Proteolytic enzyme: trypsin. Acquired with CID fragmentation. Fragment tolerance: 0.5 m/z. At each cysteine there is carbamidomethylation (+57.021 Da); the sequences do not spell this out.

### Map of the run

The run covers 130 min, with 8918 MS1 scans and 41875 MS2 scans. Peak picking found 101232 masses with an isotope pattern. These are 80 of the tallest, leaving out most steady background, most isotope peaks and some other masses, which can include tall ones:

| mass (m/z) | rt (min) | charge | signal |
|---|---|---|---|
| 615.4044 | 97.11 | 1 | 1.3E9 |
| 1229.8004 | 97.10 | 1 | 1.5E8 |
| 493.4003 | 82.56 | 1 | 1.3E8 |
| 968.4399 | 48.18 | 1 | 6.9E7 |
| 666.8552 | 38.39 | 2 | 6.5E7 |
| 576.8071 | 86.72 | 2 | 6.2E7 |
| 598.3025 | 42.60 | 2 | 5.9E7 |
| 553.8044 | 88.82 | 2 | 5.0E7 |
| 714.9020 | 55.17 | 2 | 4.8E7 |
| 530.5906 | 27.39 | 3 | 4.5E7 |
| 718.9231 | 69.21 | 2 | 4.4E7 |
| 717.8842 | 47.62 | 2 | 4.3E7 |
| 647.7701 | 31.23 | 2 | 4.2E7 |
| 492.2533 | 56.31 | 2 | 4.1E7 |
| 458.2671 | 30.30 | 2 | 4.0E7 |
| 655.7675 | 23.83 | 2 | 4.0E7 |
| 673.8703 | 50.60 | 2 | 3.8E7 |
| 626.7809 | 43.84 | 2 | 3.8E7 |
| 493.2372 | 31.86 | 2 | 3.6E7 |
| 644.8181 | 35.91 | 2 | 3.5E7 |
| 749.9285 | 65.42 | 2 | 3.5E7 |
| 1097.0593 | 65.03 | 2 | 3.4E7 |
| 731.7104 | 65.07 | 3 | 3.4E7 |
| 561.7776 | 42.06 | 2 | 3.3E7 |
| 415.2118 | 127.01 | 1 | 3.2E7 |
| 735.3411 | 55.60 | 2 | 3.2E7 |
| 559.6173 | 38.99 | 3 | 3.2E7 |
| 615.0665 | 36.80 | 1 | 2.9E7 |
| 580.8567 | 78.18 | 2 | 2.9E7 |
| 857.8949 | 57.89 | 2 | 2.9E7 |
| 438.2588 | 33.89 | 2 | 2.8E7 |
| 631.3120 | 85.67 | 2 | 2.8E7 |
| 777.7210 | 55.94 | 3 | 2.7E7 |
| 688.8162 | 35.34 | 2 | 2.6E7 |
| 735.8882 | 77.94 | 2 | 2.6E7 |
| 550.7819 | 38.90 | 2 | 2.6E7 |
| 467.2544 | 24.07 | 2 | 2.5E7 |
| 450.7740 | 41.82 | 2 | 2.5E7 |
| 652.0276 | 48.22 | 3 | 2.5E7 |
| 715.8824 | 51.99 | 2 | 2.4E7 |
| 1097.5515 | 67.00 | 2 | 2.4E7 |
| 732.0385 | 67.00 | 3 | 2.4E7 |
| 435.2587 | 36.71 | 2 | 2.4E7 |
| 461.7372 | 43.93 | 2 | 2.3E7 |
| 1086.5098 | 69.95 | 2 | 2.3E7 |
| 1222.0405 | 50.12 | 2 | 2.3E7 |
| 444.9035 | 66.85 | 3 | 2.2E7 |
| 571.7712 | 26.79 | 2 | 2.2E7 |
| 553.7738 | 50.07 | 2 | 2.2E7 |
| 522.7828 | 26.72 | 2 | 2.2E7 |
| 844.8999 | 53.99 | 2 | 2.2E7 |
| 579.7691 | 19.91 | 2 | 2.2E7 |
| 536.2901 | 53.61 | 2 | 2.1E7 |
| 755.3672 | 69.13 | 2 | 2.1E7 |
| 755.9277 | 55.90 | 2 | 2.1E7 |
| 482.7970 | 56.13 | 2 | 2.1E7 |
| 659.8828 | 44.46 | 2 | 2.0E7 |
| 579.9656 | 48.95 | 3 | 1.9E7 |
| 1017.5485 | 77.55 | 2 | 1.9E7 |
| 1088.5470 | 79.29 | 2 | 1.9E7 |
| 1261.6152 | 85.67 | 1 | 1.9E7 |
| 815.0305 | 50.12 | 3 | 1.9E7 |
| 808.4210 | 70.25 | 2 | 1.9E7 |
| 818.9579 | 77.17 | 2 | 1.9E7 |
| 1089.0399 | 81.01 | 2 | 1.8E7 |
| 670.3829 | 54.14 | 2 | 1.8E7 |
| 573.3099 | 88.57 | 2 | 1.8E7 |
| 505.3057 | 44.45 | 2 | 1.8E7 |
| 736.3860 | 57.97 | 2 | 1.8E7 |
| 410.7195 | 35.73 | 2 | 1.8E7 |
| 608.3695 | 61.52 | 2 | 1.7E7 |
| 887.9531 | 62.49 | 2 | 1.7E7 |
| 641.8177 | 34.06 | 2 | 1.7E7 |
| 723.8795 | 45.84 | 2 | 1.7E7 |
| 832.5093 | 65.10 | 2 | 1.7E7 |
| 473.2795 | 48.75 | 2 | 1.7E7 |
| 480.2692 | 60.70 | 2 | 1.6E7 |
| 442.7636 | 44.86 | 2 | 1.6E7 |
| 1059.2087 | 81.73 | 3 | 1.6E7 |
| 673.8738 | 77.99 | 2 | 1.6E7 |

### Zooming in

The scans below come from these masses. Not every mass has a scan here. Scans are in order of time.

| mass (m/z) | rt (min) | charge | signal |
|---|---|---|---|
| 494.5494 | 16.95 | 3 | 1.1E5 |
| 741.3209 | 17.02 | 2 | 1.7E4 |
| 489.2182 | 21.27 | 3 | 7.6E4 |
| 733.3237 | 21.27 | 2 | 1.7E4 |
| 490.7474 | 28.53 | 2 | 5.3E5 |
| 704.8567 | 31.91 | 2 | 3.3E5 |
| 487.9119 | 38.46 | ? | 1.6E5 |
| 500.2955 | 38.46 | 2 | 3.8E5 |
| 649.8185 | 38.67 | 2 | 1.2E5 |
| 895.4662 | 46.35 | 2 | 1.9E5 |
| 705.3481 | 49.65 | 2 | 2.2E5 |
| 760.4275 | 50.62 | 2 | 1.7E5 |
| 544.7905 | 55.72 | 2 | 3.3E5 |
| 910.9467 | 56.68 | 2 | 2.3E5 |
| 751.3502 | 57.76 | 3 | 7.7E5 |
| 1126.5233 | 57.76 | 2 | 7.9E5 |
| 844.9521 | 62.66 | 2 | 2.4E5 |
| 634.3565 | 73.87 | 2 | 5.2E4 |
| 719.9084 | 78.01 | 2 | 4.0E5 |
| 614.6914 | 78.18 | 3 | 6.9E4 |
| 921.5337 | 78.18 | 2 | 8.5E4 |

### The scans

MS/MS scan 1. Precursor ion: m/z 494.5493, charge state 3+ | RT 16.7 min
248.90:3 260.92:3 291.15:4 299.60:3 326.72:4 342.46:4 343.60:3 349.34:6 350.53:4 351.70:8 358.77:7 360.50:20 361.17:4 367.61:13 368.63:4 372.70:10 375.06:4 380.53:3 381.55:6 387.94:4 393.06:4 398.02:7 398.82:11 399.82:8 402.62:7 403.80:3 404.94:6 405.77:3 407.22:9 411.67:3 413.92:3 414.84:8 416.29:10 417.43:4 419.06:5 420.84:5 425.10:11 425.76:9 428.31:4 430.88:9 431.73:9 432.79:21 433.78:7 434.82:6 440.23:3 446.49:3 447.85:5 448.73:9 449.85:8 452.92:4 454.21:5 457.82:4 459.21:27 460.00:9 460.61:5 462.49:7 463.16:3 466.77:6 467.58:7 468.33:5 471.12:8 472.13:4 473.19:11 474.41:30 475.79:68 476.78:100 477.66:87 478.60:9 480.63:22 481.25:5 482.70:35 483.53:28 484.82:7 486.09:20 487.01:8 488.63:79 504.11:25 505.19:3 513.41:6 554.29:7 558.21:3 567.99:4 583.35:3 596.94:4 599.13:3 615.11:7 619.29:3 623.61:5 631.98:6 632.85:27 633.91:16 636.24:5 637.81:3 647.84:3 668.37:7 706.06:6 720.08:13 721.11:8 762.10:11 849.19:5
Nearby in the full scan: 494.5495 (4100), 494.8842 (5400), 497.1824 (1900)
Explained peaks:
m/z 260.92: y(2) +NK
m/z 375.06: y(3) +N
m/z 504.11: y(4) +E
m/z 720.08: y(6) +SE
m/z 360.50: y(6)^2
m/z 762.10: b(7)
m/z 486.09: y(4)-18
m/z 372.70: b(7)-18^2
m/z 480.63: b(9)-18^2
m/z 425.10: b(8)^2 or y(7)-18^2
m/z 488.63: parent-18^3
m/z 505.19: y(4)+i
m/z 721.11: y(6)+i
Suggested sequence: AM(+15.99)THASFSEENNK
Chance of being right: 0.99
Next best: none found

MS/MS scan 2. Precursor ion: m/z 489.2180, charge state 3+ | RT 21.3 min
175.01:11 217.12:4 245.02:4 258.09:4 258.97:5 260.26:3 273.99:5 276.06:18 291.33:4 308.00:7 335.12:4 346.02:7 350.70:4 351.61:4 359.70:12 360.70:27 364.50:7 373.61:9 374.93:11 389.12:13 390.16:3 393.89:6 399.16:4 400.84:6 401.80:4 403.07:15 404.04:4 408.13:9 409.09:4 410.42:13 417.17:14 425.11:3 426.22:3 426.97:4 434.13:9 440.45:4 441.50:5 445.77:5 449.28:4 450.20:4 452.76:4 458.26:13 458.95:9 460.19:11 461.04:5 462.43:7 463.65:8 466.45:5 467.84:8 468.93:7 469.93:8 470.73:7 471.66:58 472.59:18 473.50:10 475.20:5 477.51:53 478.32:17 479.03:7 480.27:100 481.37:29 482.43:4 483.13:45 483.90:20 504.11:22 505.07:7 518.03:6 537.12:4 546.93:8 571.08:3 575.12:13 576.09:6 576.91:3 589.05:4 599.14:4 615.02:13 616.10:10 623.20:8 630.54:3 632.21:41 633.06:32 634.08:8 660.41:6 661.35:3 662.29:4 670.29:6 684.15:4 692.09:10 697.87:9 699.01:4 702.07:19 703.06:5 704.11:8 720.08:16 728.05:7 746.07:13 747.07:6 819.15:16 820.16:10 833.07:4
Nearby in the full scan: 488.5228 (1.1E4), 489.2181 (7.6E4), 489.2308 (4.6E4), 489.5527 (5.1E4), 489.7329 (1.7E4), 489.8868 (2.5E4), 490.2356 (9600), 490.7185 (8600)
Relative to scan 1, this peptide measures about 15.99 Da lighter. The peaks in common include that scan's y(3), y(4), y(6) and y(6)^2. Moved by the same mass: that scan's b(7) to 746.07.
Explained peaks:
m/z 374.93: y(3) +NNK
m/z 504.11: y(4) +E
m/z 720.08: y(6) +SE
m/z 360.70: y(6)^2
m/z 434.13: y(7)^2 +F
m/z 477.51: y(8)^2 +S
m/z 632.21: y(11)^2 +THA
m/z 697.87: y(12)^2 +M
m/z 599.14: b(6)
m/z 746.07: b(7) +F
m/z 373.61: b(7)^2
m/z 417.17: b(8)^2 +S
m/z 615.02: y(5)-18
m/z 408.13: b(8)-18^2
m/z 483.13: parent-18^3
m/z 505.07: y(4)+i
m/z 747.07: b(7)+i
Suggested sequence: AMTHASFSEENNK
Chance of being right: 0.99
Next best: none found

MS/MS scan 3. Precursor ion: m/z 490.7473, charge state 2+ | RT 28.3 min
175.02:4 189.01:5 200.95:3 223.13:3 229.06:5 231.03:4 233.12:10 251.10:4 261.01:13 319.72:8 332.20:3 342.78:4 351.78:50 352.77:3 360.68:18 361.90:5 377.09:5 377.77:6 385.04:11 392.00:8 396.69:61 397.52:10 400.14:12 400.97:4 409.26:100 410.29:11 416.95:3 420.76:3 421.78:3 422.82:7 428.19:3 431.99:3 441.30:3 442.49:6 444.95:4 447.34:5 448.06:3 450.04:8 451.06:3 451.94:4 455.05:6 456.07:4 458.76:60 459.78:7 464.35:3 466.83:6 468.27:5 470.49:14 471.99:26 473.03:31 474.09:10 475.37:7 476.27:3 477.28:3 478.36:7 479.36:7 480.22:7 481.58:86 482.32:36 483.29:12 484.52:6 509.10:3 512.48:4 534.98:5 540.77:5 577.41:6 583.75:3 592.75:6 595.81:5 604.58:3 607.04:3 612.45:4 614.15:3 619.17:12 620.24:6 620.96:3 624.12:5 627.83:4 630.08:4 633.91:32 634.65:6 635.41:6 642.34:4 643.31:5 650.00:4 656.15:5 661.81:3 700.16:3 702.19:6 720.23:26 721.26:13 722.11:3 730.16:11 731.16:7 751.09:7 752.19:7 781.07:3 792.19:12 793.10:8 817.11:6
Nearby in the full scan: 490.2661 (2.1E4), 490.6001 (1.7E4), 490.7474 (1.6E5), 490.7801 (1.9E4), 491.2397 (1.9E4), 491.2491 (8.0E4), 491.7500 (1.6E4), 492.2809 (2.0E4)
Explained peaks:
m/z 175.02: y(1) +R
m/z 385.04: y(3) +PL
m/z 619.17: y(5) +M(+15.99)S
m/z 720.23: y(6) +T
m/z 360.68: y(6)^2
m/z 409.26: y(7)^2 +P
m/z 261.01: b(2) +YP
m/z 509.10: b(4) +TM(+15.99)
m/z 702.19: y(6)-18
m/z 400.14: y(7)-18^2
m/z 233.12: a(2)
m/z 481.58: parent-18^2
m/z 620.24: y(5)+i
m/z 721.26: y(6)+i
Suggested sequence: YPTM(+15.99)SPLR
Chance of being right: 0.95
Next best: none found

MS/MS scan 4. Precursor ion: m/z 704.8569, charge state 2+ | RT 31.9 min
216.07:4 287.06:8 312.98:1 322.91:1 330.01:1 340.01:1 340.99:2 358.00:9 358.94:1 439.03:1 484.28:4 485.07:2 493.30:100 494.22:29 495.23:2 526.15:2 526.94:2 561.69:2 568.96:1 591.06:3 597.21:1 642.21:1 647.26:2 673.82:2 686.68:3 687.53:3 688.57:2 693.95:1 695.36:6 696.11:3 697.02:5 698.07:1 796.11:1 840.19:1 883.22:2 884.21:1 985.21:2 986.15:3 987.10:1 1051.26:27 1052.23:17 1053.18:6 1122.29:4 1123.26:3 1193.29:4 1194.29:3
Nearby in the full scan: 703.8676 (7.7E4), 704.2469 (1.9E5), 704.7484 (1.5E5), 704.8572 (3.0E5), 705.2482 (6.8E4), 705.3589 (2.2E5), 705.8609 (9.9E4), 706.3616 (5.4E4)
Explained peaks:
m/z 697.02: y(7)
m/z 1051.26: y(11)
m/z 1122.29: y(12) +A
m/z 1193.29: y(13) +A
m/z 287.06: b(3) +SQA
m/z 358.00: b(4) +A
m/z 340.99: b(4)-17
m/z 358.94: b(4)+i
m/z 698.07: y(7)+i
m/z 1052.23: y(11)+i
m/z 1123.26: y(12)+i
m/z 1194.29: y(13)+i
Suggested sequence: SQAAPASVGASTFSK
Chance of being right: 0.99
Next best: none found

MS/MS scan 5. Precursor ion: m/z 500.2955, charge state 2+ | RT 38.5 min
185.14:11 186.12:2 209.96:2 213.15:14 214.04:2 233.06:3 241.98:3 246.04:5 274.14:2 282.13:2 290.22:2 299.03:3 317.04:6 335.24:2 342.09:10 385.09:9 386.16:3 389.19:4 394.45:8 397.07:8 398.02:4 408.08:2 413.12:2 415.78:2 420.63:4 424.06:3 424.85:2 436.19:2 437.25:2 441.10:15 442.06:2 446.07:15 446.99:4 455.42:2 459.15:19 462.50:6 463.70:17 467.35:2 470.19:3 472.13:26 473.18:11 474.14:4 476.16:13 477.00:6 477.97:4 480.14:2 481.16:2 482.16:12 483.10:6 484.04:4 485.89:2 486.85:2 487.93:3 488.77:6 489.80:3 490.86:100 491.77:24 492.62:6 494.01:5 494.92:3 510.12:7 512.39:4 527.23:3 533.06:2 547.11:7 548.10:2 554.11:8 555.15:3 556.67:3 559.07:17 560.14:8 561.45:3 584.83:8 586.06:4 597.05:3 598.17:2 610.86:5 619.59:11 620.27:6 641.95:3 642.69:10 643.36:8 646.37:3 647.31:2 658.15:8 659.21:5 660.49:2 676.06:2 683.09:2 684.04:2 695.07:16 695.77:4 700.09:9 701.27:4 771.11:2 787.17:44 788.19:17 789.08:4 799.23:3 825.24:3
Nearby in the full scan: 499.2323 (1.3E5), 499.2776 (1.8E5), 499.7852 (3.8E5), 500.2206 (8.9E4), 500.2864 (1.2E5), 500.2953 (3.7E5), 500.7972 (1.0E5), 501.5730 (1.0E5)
Explained peaks:
m/z 246.04: y(2) +AR
m/z 317.04: y(3) +A
m/z 446.07: y(4) +E
m/z 559.07: y(5) +I
m/z 658.15: y(6) +V
m/z 787.17: y(7) +E
m/z 213.15: b(2) +LV
m/z 342.09: b(3) +E
m/z 441.10: b(4) +V
m/z 554.11: b(5) +I
m/z 825.24: b(8) +EAA
m/z 185.14: a(2)
m/z 490.86: parent-18^2
m/z 442.06: b(4)+i
m/z 446.99: y(4)+i
m/z 555.15: b(5)+i
m/z 560.14: y(5)+i
m/z 788.19: y(7)+i
Suggested sequence: LVEVIEAAR
Chance of being right: 0.99
Next best: none found

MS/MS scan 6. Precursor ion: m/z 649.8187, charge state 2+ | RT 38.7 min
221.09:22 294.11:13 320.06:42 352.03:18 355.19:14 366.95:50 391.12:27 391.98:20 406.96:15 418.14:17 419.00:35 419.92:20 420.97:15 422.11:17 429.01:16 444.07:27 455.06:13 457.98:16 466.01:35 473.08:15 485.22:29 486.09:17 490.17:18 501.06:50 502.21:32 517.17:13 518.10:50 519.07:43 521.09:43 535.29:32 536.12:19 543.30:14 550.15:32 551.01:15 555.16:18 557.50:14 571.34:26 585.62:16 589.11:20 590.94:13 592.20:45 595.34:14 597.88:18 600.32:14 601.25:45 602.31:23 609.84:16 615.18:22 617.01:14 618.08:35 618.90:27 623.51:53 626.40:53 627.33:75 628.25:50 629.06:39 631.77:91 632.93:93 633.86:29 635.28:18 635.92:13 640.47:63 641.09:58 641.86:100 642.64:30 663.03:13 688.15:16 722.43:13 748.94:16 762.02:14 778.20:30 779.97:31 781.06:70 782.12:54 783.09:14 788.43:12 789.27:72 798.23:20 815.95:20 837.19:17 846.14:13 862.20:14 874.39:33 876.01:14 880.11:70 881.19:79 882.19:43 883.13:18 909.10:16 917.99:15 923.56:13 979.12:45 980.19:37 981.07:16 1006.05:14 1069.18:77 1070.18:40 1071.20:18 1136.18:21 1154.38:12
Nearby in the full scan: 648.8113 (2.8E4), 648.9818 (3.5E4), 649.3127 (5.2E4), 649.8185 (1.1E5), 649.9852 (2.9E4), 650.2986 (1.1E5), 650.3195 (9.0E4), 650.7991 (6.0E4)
Explained peaks:
m/z 521.09: y(5)
m/z 781.06: y(7) +ME
m/z 880.11: y(8) +V
m/z 979.12: y(9) +V
m/z 320.06: b(3) +YGV
m/z 419.00: b(4) +V
m/z 518.10: b(5) +V
m/z 778.20: b(7) +ME
m/z 862.20: y(8)-18
m/z 391.12: a(4) or y(7)^2
m/z 490.17: a(5) or y(9)^2
m/z 640.47: parent-18^2
Suggested sequence: YGVVVMEESTGK
Chance of being right: 0.95
Next best: none found

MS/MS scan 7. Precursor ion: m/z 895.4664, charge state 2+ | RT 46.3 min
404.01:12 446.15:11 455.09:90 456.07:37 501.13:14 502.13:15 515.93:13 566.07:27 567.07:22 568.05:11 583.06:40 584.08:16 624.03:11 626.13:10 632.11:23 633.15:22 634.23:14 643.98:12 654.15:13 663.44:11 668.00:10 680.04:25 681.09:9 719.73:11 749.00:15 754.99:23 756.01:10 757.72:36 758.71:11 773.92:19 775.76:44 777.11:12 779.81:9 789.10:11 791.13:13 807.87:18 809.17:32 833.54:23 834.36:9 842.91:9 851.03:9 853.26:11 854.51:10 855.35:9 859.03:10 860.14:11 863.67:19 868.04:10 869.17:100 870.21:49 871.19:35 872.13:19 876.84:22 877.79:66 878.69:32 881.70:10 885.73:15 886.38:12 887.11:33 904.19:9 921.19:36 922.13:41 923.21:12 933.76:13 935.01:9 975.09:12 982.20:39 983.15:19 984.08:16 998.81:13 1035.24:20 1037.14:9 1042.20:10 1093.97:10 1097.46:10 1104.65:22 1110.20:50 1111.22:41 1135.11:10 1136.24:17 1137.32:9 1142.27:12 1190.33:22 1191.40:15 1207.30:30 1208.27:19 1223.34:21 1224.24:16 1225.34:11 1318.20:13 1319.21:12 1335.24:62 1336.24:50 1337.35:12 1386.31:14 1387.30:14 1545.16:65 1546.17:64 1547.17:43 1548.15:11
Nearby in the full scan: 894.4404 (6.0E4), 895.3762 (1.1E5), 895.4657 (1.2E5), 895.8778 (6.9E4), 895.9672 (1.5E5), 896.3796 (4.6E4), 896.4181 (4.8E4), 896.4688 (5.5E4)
Explained peaks:
m/z 455.09: y(4)
m/z 583.06: y(5) +Q
m/z 654.15: y(6) +A
m/z 754.99: y(7) +T
m/z 869.17: y(8) +N
m/z 982.20: y(9) +I
m/z 1110.20: y(10) +Q
m/z 1223.34: y(11) +L
m/z 1386.31: y(12) +Y
m/z 757.72: y(13)^2 +Q
m/z 404.01: b(3) +FQQ
m/z 680.04: b(5) +YL
m/z 921.19: b(7) +QI
m/z 1035.24: b(8) +N
m/z 1136.24: b(9) +T
m/z 1207.30: b(10) +A
m/z 1335.24: b(11) +Q
m/z 566.07: y(5)-17
m/z 791.13: b(6)-17
m/z 904.19: b(7)-17
m/z 1190.33: b(10)-17
m/z 886.38: parent-18^2
m/z 887.11: parent-17^2
m/z 456.07: y(4)+i
m/z 584.08: y(5)+i
m/z 681.09: b(5)+i
m/z 756.01: y(7)+i
m/z 870.21: y(8)+i
m/z 983.15: y(9)+i
m/z 1111.22: y(10)+i
m/z 1137.32: b(9)+i
m/z 1191.40: b(10)-17+i
m/z 1208.27: b(10)+i
m/z 1224.24: y(11)+i
m/z 1336.24: b(11)+i
m/z 1387.30: y(12)+i
Suggested sequence: FQQYLQINTAQPNPK
Chance of being right: 0.99
Next best: none found

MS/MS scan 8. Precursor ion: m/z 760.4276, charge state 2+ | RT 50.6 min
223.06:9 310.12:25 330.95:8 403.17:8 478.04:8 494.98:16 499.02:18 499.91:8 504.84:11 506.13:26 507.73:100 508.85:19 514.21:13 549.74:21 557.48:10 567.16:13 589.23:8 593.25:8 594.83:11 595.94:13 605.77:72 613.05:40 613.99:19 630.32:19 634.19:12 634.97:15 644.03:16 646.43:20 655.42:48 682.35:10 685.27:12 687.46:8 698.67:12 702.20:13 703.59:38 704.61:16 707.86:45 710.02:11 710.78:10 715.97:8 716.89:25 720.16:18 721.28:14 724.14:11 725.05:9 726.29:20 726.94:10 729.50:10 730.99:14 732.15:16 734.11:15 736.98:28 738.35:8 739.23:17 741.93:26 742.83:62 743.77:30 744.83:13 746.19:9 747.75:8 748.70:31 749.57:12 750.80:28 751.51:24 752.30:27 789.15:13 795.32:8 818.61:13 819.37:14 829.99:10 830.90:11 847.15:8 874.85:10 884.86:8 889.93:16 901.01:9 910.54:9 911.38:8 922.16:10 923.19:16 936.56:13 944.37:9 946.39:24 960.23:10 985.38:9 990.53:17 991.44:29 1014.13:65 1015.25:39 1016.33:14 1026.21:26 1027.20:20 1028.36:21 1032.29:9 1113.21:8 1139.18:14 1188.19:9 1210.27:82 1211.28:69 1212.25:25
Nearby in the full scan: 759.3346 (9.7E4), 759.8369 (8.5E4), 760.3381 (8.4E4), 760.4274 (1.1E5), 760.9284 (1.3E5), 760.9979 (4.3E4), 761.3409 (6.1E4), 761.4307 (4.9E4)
Explained peaks:
m/z 702.20: y(7)
m/z 789.15: y(8) +S
m/z 1014.13: y(10) +PQ
m/z 507.73: y(10)^2
m/z 1113.21: y(11) +V
m/z 1210.27: y(12) +P
m/z 605.77: y(12)^2
m/z 655.42: y(13)^2 +V
m/z 703.59: y(14)^2 +P
m/z 310.12: b(3) +IPV
m/z 506.13: b(5) +PV
m/z 1028.36: b(10)
m/z 330.95: y(3)-17
m/z 478.04: a(5)
m/z 751.51: parent-18^2
m/z 1015.25: y(10)+i
m/z 1211.28: y(12)+i
Suggested sequence: IPVPVPQSPLSGSNK
Chance of being right: 0.99
Next best: none found

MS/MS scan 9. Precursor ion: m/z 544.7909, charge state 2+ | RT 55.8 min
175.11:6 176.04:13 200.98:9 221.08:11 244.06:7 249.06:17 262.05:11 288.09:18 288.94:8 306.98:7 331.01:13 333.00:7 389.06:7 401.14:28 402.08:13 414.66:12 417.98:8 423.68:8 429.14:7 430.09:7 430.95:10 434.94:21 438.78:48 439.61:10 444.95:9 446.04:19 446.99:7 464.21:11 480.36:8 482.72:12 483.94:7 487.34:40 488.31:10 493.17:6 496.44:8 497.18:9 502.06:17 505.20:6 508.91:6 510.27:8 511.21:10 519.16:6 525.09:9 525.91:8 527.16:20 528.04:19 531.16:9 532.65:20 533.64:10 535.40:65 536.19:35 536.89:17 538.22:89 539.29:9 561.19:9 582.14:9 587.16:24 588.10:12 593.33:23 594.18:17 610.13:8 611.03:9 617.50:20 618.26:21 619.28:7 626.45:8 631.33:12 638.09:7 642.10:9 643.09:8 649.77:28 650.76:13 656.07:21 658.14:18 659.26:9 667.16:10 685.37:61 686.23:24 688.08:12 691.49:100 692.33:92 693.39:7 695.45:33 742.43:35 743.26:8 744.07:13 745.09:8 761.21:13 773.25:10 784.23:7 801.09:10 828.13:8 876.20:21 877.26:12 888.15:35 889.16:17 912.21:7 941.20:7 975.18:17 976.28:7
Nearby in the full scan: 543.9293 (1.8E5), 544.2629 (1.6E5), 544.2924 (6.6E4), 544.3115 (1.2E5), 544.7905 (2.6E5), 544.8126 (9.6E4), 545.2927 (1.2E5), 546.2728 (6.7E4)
Explained peaks:
m/z 175.11: y(1) +R
m/z 401.14: y(3) +LL
m/z 587.16: y(4) +W
m/z 658.14: y(5) +A
m/z 773.25: y(6) +D
m/z 888.15: y(7) +D
m/z 975.18: y(8) +S
m/z 200.98: b(2) +IS
m/z 430.95: b(4) +DD
m/z 502.06: b(5) +A
m/z 688.08: b(6) +W
m/z 801.09: b(7) +L
m/z 288.09: y(2) or a(3)
m/z 535.40: parent-18^2
m/z 588.10: y(4)+i
m/z 659.26: y(5)+i
m/z 889.16: y(7)+i
m/z 976.28: y(8)+i
Suggested sequence: ISDDAWLLR
Chance of being right: 0.99
Next best: none found

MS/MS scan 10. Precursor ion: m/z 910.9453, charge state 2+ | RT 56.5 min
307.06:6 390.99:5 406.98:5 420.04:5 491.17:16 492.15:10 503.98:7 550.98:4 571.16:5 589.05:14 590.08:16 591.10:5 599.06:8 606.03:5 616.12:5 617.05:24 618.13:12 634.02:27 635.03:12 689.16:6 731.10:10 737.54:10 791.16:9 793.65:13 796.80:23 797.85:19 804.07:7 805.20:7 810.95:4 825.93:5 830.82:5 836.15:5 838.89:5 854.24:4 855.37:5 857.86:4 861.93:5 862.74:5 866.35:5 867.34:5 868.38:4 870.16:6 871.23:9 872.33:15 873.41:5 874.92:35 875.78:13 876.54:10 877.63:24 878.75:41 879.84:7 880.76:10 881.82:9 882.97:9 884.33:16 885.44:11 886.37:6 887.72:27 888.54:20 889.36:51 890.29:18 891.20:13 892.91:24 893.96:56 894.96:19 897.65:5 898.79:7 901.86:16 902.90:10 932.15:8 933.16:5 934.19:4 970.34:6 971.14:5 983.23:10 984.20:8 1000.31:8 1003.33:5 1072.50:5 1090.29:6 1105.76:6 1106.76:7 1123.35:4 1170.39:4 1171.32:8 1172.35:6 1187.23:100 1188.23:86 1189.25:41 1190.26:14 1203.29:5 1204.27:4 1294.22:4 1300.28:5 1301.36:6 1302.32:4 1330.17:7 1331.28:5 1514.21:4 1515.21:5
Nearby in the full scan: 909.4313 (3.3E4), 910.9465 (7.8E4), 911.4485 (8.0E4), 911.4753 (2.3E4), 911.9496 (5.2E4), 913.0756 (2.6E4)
Explained peaks:
m/z 307.06: y(2) +CK
m/z 420.04: y(3) +L
m/z 491.17: y(4) +A
m/z 590.08: y(5) +V
m/z 689.16: y(6) +V
m/z 804.07: y(7) +D
m/z 932.15: y(8) +Q
m/z 1003.33: y(9) +A
m/z 1090.29: y(10) +S
m/z 1187.23: y(11) +P
m/z 793.65: y(15)^2
m/z 406.98: b(4)
m/z 634.02: b(6) +NL
m/z 731.10: b(7) +P
m/z 889.36: b(9) +SA
m/z 1170.39: y(11)-17
m/z 503.98: b(5)-17
m/z 616.12: b(6)-18
m/z 617.05: b(6)-17
m/z 871.23: b(9)-18
m/z 1000.31: b(10)-17
m/z 606.03: a(6)
m/z 901.86: parent-18^2
m/z 591.10: y(5)+i
m/z 618.13: b(6)-17+i
m/z 635.03: b(6)+i
m/z 890.29: b(9)+i
m/z 933.16: y(8)+i
m/z 1188.23: y(11)+i
Suggested sequence: YAGDNLPSAQDVVALCK
Chance of being right: 0.99
Next best: none found

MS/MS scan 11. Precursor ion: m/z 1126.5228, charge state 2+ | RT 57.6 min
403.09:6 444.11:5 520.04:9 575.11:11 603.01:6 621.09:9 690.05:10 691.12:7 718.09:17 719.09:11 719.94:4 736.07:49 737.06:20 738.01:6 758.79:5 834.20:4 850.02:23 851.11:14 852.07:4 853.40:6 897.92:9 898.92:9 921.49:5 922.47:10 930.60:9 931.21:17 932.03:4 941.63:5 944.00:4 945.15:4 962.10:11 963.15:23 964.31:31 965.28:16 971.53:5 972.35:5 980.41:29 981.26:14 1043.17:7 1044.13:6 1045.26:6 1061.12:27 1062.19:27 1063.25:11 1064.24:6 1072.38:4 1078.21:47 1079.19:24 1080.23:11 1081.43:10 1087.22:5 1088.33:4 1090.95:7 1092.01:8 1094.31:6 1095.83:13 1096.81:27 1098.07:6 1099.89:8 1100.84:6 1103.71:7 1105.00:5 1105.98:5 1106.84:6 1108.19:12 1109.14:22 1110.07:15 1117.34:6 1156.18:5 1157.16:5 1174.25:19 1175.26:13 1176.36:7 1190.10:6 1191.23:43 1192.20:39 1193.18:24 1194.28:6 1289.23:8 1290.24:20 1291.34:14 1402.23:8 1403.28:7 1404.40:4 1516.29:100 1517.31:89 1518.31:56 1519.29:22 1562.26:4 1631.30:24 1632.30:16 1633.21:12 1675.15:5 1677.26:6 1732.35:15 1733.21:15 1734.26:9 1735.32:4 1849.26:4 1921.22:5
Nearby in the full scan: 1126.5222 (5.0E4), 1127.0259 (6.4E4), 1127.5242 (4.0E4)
Explained peaks:
m/z 575.11: y(6)
m/z 690.05: y(7) +D
m/z 850.02: y(8) +C
m/z 963.15: y(9) +L
m/z 1078.21: y(10) +D
m/z 1191.23: y(11) +L
m/z 1290.24: y(12) +V
m/z 1516.29: y(14) +PE
m/z 758.79: y(14)^2
m/z 1631.30: y(15) +D
m/z 1732.35: y(16) +T
m/z 930.60: y(17)^2 +Q
m/z 980.41: y(18)^2 +V
m/z 520.04: b(4)
m/z 621.09: b(5) +T
m/z 736.07: b(6) +D
m/z 962.10: b(8) +PE
m/z 1061.12: b(9) +V
m/z 1174.25: b(10) +L
m/z 1289.23: b(11) +D
m/z 1562.26: b(13) +LC
m/z 603.01: b(5)-18
m/z 718.09: b(6)-18
m/z 944.00: b(8)-18
m/z 1043.17: b(9)-18
m/z 1156.18: b(10)-18
m/z 1157.16: b(10)-17
m/z 1117.34: parent-18^2
m/z 737.06: b(6)+i
m/z 851.11: y(8)+i
m/z 1079.19: y(10)+i
m/z 1175.26: b(10)+i
m/z 1192.20: y(11)+i
m/z 1291.34: y(12)+i
m/z 1517.31: y(14)+i
m/z 1632.30: y(15)+i
m/z 1733.21: y(16)+i
Suggested sequence: YEVQTDPEVLDLCDTAAGQK
Chance of being right: 0.99
Next best: none found

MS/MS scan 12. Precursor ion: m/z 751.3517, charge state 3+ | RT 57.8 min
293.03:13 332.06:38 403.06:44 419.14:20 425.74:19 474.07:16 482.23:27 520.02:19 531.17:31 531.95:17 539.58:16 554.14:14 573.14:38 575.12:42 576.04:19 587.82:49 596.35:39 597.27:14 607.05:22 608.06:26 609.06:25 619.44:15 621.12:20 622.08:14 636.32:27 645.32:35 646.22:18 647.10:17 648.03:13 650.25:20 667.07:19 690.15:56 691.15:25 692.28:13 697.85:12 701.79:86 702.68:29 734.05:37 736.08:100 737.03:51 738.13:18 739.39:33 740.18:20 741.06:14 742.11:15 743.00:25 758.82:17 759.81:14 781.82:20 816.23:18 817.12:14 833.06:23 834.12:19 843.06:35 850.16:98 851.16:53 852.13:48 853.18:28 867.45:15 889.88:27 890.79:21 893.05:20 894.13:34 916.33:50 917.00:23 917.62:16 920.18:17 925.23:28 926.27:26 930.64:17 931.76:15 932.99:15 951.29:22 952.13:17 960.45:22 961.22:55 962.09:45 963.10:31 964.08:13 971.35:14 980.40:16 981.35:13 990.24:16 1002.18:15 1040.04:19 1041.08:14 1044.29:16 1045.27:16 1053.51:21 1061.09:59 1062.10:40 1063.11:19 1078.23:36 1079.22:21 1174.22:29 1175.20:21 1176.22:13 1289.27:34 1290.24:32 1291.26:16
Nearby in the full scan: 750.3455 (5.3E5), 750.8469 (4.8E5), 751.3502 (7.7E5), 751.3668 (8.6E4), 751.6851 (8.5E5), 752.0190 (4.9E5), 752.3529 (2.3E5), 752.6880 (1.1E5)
Same neutral mass as scan 11, in a different charge state and at about the same time. Shared peaks include that scan's b(6), b(11), y(6), y(7), y(8), y(10), y(14)^2 and y(17)^2.
Explained peaks:
m/z 332.06: y(3) +GQK
m/z 403.06: y(4) +A
m/z 474.07: y(5) +A
m/z 575.12: y(6) +T
m/z 690.15: y(7) +D
m/z 850.16: y(8) +C
m/z 1078.23: y(10) +DL
m/z 539.58: y(10)^2
m/z 596.35: y(11)^2 +L
m/z 758.82: y(14)^2 +PEV
m/z 930.64: y(17)^2 +QTD
m/z 520.02: b(4)
m/z 621.12: b(5) +T
m/z 736.08: b(6) +D
m/z 587.82: b(10)^2
m/z 1289.27: b(11) +D
m/z 645.32: b(11)^2
m/z 701.79: b(12)^2 +L
m/z 781.82: b(13)^2 +C
m/z 889.88: b(15)^2 +DT
m/z 925.23: b(16)^2 +A
m/z 961.22: b(17)^2 +A
m/z 1053.51: b(19)^2 +GQ
m/z 916.33: b(16)-18^2
m/z 816.23: y(15)^2 or b(7)-17
m/z 980.40: y(18)^2 or b(18)-18^2
m/z 1044.29: b(9)-17 or b(19)-18^2
m/z 576.04: y(6)+i
m/z 691.15: y(7)+i
m/z 737.03: b(6)+i
m/z 851.16: y(8)+i
m/z 1079.22: y(10)+i
m/z 1290.24: b(11)+i
Suggested sequence: YEVQTDPEVLDLCDTAAGQK
Chance of being right: 0.99
Next best: none found

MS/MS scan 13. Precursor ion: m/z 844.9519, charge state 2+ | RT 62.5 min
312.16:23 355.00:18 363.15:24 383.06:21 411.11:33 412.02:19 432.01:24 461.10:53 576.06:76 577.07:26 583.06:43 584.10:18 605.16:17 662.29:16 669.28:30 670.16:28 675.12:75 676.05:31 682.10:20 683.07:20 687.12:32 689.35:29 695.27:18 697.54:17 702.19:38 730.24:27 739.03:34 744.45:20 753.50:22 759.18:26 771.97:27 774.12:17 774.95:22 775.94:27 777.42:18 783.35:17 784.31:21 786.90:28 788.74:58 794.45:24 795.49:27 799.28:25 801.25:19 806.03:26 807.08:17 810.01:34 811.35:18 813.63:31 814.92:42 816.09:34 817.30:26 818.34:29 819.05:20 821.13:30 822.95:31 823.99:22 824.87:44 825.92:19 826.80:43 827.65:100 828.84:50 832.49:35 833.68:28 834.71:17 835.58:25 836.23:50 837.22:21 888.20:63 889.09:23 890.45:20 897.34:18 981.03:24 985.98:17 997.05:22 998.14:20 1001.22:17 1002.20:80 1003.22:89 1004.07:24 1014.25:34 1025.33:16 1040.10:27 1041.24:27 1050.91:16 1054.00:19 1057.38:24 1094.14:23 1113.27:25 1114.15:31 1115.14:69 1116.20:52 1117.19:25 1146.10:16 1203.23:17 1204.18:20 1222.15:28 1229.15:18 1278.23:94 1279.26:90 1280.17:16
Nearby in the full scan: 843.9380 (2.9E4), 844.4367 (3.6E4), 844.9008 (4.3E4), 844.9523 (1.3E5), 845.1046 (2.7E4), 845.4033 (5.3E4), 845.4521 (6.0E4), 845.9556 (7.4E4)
Explained peaks:
m/z 461.10: y(5)
m/z 576.06: y(6) +D
m/z 675.12: y(7) +V
m/z 774.12: y(8) +V
m/z 888.20: y(9) +N
m/z 1002.20: y(10) +N
m/z 1115.14: y(11) +L
m/z 1278.23: y(12) +Y
m/z 689.35: y(13)^2 +V
m/z 794.45: y(15)^2 +PL
m/z 312.16: b(3) +TPL
m/z 411.11: b(4) +V
m/z 687.12: b(6) +YL
m/z 801.25: b(7) +N
m/z 1014.25: b(9) +NV
m/z 1113.27: b(10) +V
m/z 669.28: b(6)-18
m/z 783.35: b(7)-18
m/z 784.31: b(7)-17
m/z 897.34: b(8)-18
m/z 383.06: a(4)
m/z 835.58: parent-18^2
m/z 577.07: y(6)+i
m/z 676.05: y(7)+i
m/z 889.09: y(9)+i
m/z 1116.20: y(11)+i
m/z 1279.26: y(12)+i
Suggested sequence: TPLVYLNNVVDGSAAR
Chance of being right: 0.99
Next best: none found

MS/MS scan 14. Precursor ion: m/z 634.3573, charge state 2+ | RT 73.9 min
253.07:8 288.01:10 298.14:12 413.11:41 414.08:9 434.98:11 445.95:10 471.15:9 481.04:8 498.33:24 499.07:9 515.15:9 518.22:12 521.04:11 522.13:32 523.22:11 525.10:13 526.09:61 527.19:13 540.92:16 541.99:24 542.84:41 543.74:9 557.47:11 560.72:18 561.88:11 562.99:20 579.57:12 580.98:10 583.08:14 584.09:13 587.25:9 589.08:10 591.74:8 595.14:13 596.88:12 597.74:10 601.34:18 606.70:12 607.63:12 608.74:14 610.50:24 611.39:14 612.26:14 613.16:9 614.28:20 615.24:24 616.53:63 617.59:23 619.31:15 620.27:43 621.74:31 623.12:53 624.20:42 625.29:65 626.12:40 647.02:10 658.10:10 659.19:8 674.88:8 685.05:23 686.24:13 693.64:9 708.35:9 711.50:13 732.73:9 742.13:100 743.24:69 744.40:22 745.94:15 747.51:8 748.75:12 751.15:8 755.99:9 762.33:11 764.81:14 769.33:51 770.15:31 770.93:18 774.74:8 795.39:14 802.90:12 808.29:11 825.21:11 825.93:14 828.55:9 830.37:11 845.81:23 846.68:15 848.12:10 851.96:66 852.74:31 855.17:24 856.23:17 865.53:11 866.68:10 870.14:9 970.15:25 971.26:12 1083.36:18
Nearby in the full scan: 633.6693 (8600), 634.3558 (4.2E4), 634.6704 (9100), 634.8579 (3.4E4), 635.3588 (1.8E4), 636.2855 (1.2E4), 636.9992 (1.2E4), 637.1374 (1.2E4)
Explained peaks:
m/z 288.01: y(2) +LR
m/z 434.98: y(3) +F
m/z 522.13: y(4) +S
m/z 685.05: y(5) +Y
m/z 742.13: y(6) +G
m/z 855.17: y(7) +I
m/z 970.15: y(8) +D
m/z 1083.36: y(9) +I
m/z 298.14: b(3) +LAI
m/z 413.11: b(4) +D
m/z 526.09: b(5) +I
m/z 583.08: b(6) +G
m/z 625.29: parent-18^2
m/z 414.08: b(4)+i
m/z 523.22: y(4)+i
m/z 527.19: b(5)+i
m/z 686.24: y(5)+i
m/z 971.26: y(8)+i
Suggested sequence: LAIDIGYSFLR
Chance of being right: 0.99
Next best: none found

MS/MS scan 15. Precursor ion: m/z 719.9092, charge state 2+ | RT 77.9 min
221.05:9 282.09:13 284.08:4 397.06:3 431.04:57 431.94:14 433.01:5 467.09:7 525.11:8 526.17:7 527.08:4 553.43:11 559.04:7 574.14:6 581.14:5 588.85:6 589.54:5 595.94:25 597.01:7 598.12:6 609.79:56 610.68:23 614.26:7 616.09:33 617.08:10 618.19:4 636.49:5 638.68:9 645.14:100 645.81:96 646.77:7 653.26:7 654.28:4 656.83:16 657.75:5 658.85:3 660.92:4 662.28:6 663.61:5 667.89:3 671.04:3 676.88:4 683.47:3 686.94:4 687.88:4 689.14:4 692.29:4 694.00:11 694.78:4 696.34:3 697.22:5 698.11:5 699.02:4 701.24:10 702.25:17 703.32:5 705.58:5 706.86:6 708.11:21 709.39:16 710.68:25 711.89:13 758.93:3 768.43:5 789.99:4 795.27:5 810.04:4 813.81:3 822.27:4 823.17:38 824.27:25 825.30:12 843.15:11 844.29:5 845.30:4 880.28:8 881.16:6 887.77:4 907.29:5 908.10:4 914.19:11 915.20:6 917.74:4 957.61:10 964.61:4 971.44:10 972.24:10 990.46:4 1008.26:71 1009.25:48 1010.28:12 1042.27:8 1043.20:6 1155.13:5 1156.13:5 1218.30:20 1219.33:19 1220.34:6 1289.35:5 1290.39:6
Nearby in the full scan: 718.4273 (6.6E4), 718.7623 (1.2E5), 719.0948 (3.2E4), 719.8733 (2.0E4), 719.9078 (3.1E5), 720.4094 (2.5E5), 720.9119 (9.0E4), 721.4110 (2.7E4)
Explained peaks:
m/z 221.05: y(2) +AM
m/z 431.04: y(4) +PL
m/z 559.04: y(5) +Q
m/z 616.09: y(6) +G
m/z 843.15: y(9) +GGI
m/z 914.19: y(10) +A
m/z 1042.27: y(12) +GA
m/z 284.08: b(3) +VAI
m/z 397.06: b(4) +L
m/z 525.11: b(6) +GA
m/z 595.94: b(7) +A
m/z 653.26: b(8) +G
m/z 823.17: b(10) +GI
m/z 880.28: b(11) +G
m/z 1008.26: b(12) +Q
m/z 1218.30: b(14) +PL
m/z 1289.35: b(15) +A
m/z 692.29: b(9)-18
m/z 710.68: parent-18^2
m/z 431.94: y(4)+i
m/z 597.01: b(7)+i
m/z 617.08: y(6)+i
m/z 824.27: b(10)+i
m/z 844.29: y(9)+i
m/z 881.16: b(11)+i
m/z 915.20: y(10)+i
m/z 1009.25: b(12)+i
m/z 1043.20: y(12)+i
m/z 1219.33: b(14)+i
Suggested sequence: VAILGAAGGIGQPLAM
Chance of being right: 0.99
Next best: none found

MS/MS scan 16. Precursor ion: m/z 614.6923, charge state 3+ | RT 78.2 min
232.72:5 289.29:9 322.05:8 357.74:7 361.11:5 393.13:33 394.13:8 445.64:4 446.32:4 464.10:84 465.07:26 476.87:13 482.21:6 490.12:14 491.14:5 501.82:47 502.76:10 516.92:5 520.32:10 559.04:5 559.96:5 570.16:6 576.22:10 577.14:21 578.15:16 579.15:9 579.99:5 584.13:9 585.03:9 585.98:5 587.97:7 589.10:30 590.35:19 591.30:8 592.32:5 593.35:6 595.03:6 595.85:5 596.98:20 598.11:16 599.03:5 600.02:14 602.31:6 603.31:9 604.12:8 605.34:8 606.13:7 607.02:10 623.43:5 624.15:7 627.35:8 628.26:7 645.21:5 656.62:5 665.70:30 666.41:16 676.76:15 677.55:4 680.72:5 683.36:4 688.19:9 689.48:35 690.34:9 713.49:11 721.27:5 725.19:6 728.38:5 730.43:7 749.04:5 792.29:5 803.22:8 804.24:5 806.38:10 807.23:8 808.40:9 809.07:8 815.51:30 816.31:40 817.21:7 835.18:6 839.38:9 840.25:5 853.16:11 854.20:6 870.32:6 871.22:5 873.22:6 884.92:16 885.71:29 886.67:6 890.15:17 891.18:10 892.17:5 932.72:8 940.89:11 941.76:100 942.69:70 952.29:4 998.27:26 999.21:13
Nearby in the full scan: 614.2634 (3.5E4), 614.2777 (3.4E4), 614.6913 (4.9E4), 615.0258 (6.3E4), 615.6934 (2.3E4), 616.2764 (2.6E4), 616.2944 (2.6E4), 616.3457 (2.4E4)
Explained peaks:
m/z 361.11: y(3) +TLK
m/z 490.12: y(4) +E
m/z 589.10: y(5) +V
m/z 688.19: y(6) +V
m/z 803.22: y(7) +D
m/z 890.15: y(8) +S
m/z 680.72: y(14)^2
m/z 815.51: y(17)^2 +GIV
m/z 482.21: b(5)
m/z 725.19: b(8) +SGV
m/z 853.16: b(10) +AG
m/z 952.29: b(11) +V
m/z 476.87: b(11)^2
m/z 520.32: b(12)^2 +S
m/z 676.76: b(15)^2 +DVV
m/z 464.10: b(5)-18
m/z 839.38: b(18)-18^2
m/z 465.07: b(5)-18+i
m/z 491.14: y(4)+i
m/z 804.24: y(7)+i
m/z 854.20: b(10)+i
m/z 891.18: y(8)+i
Suggested sequence: VIGIVSGVAGVSDVVETLK
Chance of being right: 0.99
Next best: none found

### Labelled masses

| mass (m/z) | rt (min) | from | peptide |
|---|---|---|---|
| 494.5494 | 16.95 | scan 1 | AM(+15.99)THASFSEENNK |
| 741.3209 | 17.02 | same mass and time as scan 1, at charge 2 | AM(+15.99)THASFSEENNK |
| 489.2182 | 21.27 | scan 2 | AMTHASFSEENNK |
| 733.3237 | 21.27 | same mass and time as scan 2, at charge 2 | AMTHASFSEENNK |
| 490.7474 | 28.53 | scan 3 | YPTM(+15.99)SPLR |
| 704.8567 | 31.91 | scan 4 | SQAAPASVGASTFSK |
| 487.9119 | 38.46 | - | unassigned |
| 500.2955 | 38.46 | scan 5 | LVEVIEAAR |
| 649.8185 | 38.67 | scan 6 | YGVVVMEESTGK |
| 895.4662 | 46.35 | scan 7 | FQQYLQINTAQPNPK |
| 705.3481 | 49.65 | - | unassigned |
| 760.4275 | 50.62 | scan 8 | IPVPVPQSPLSGSNK |
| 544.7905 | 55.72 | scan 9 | ISDDAWLLR |
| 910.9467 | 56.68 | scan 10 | YAGDNLPSAQDVVALCK |
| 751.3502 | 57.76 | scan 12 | YEVQTDPEVLDLCDTAAGQK |
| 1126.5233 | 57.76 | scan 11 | YEVQTDPEVLDLCDTAAGQK |
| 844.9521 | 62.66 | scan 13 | TPLVYLNNVVDGSAAR |
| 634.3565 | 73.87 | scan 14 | LAIDIGYSFLR |
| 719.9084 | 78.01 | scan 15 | VAILGAAGGIGQPLAM |
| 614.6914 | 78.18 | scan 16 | VIGIVSGVAGVSDVVETLK |
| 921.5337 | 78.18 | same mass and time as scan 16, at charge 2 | VIGIVSGVAGVSDVVETLK |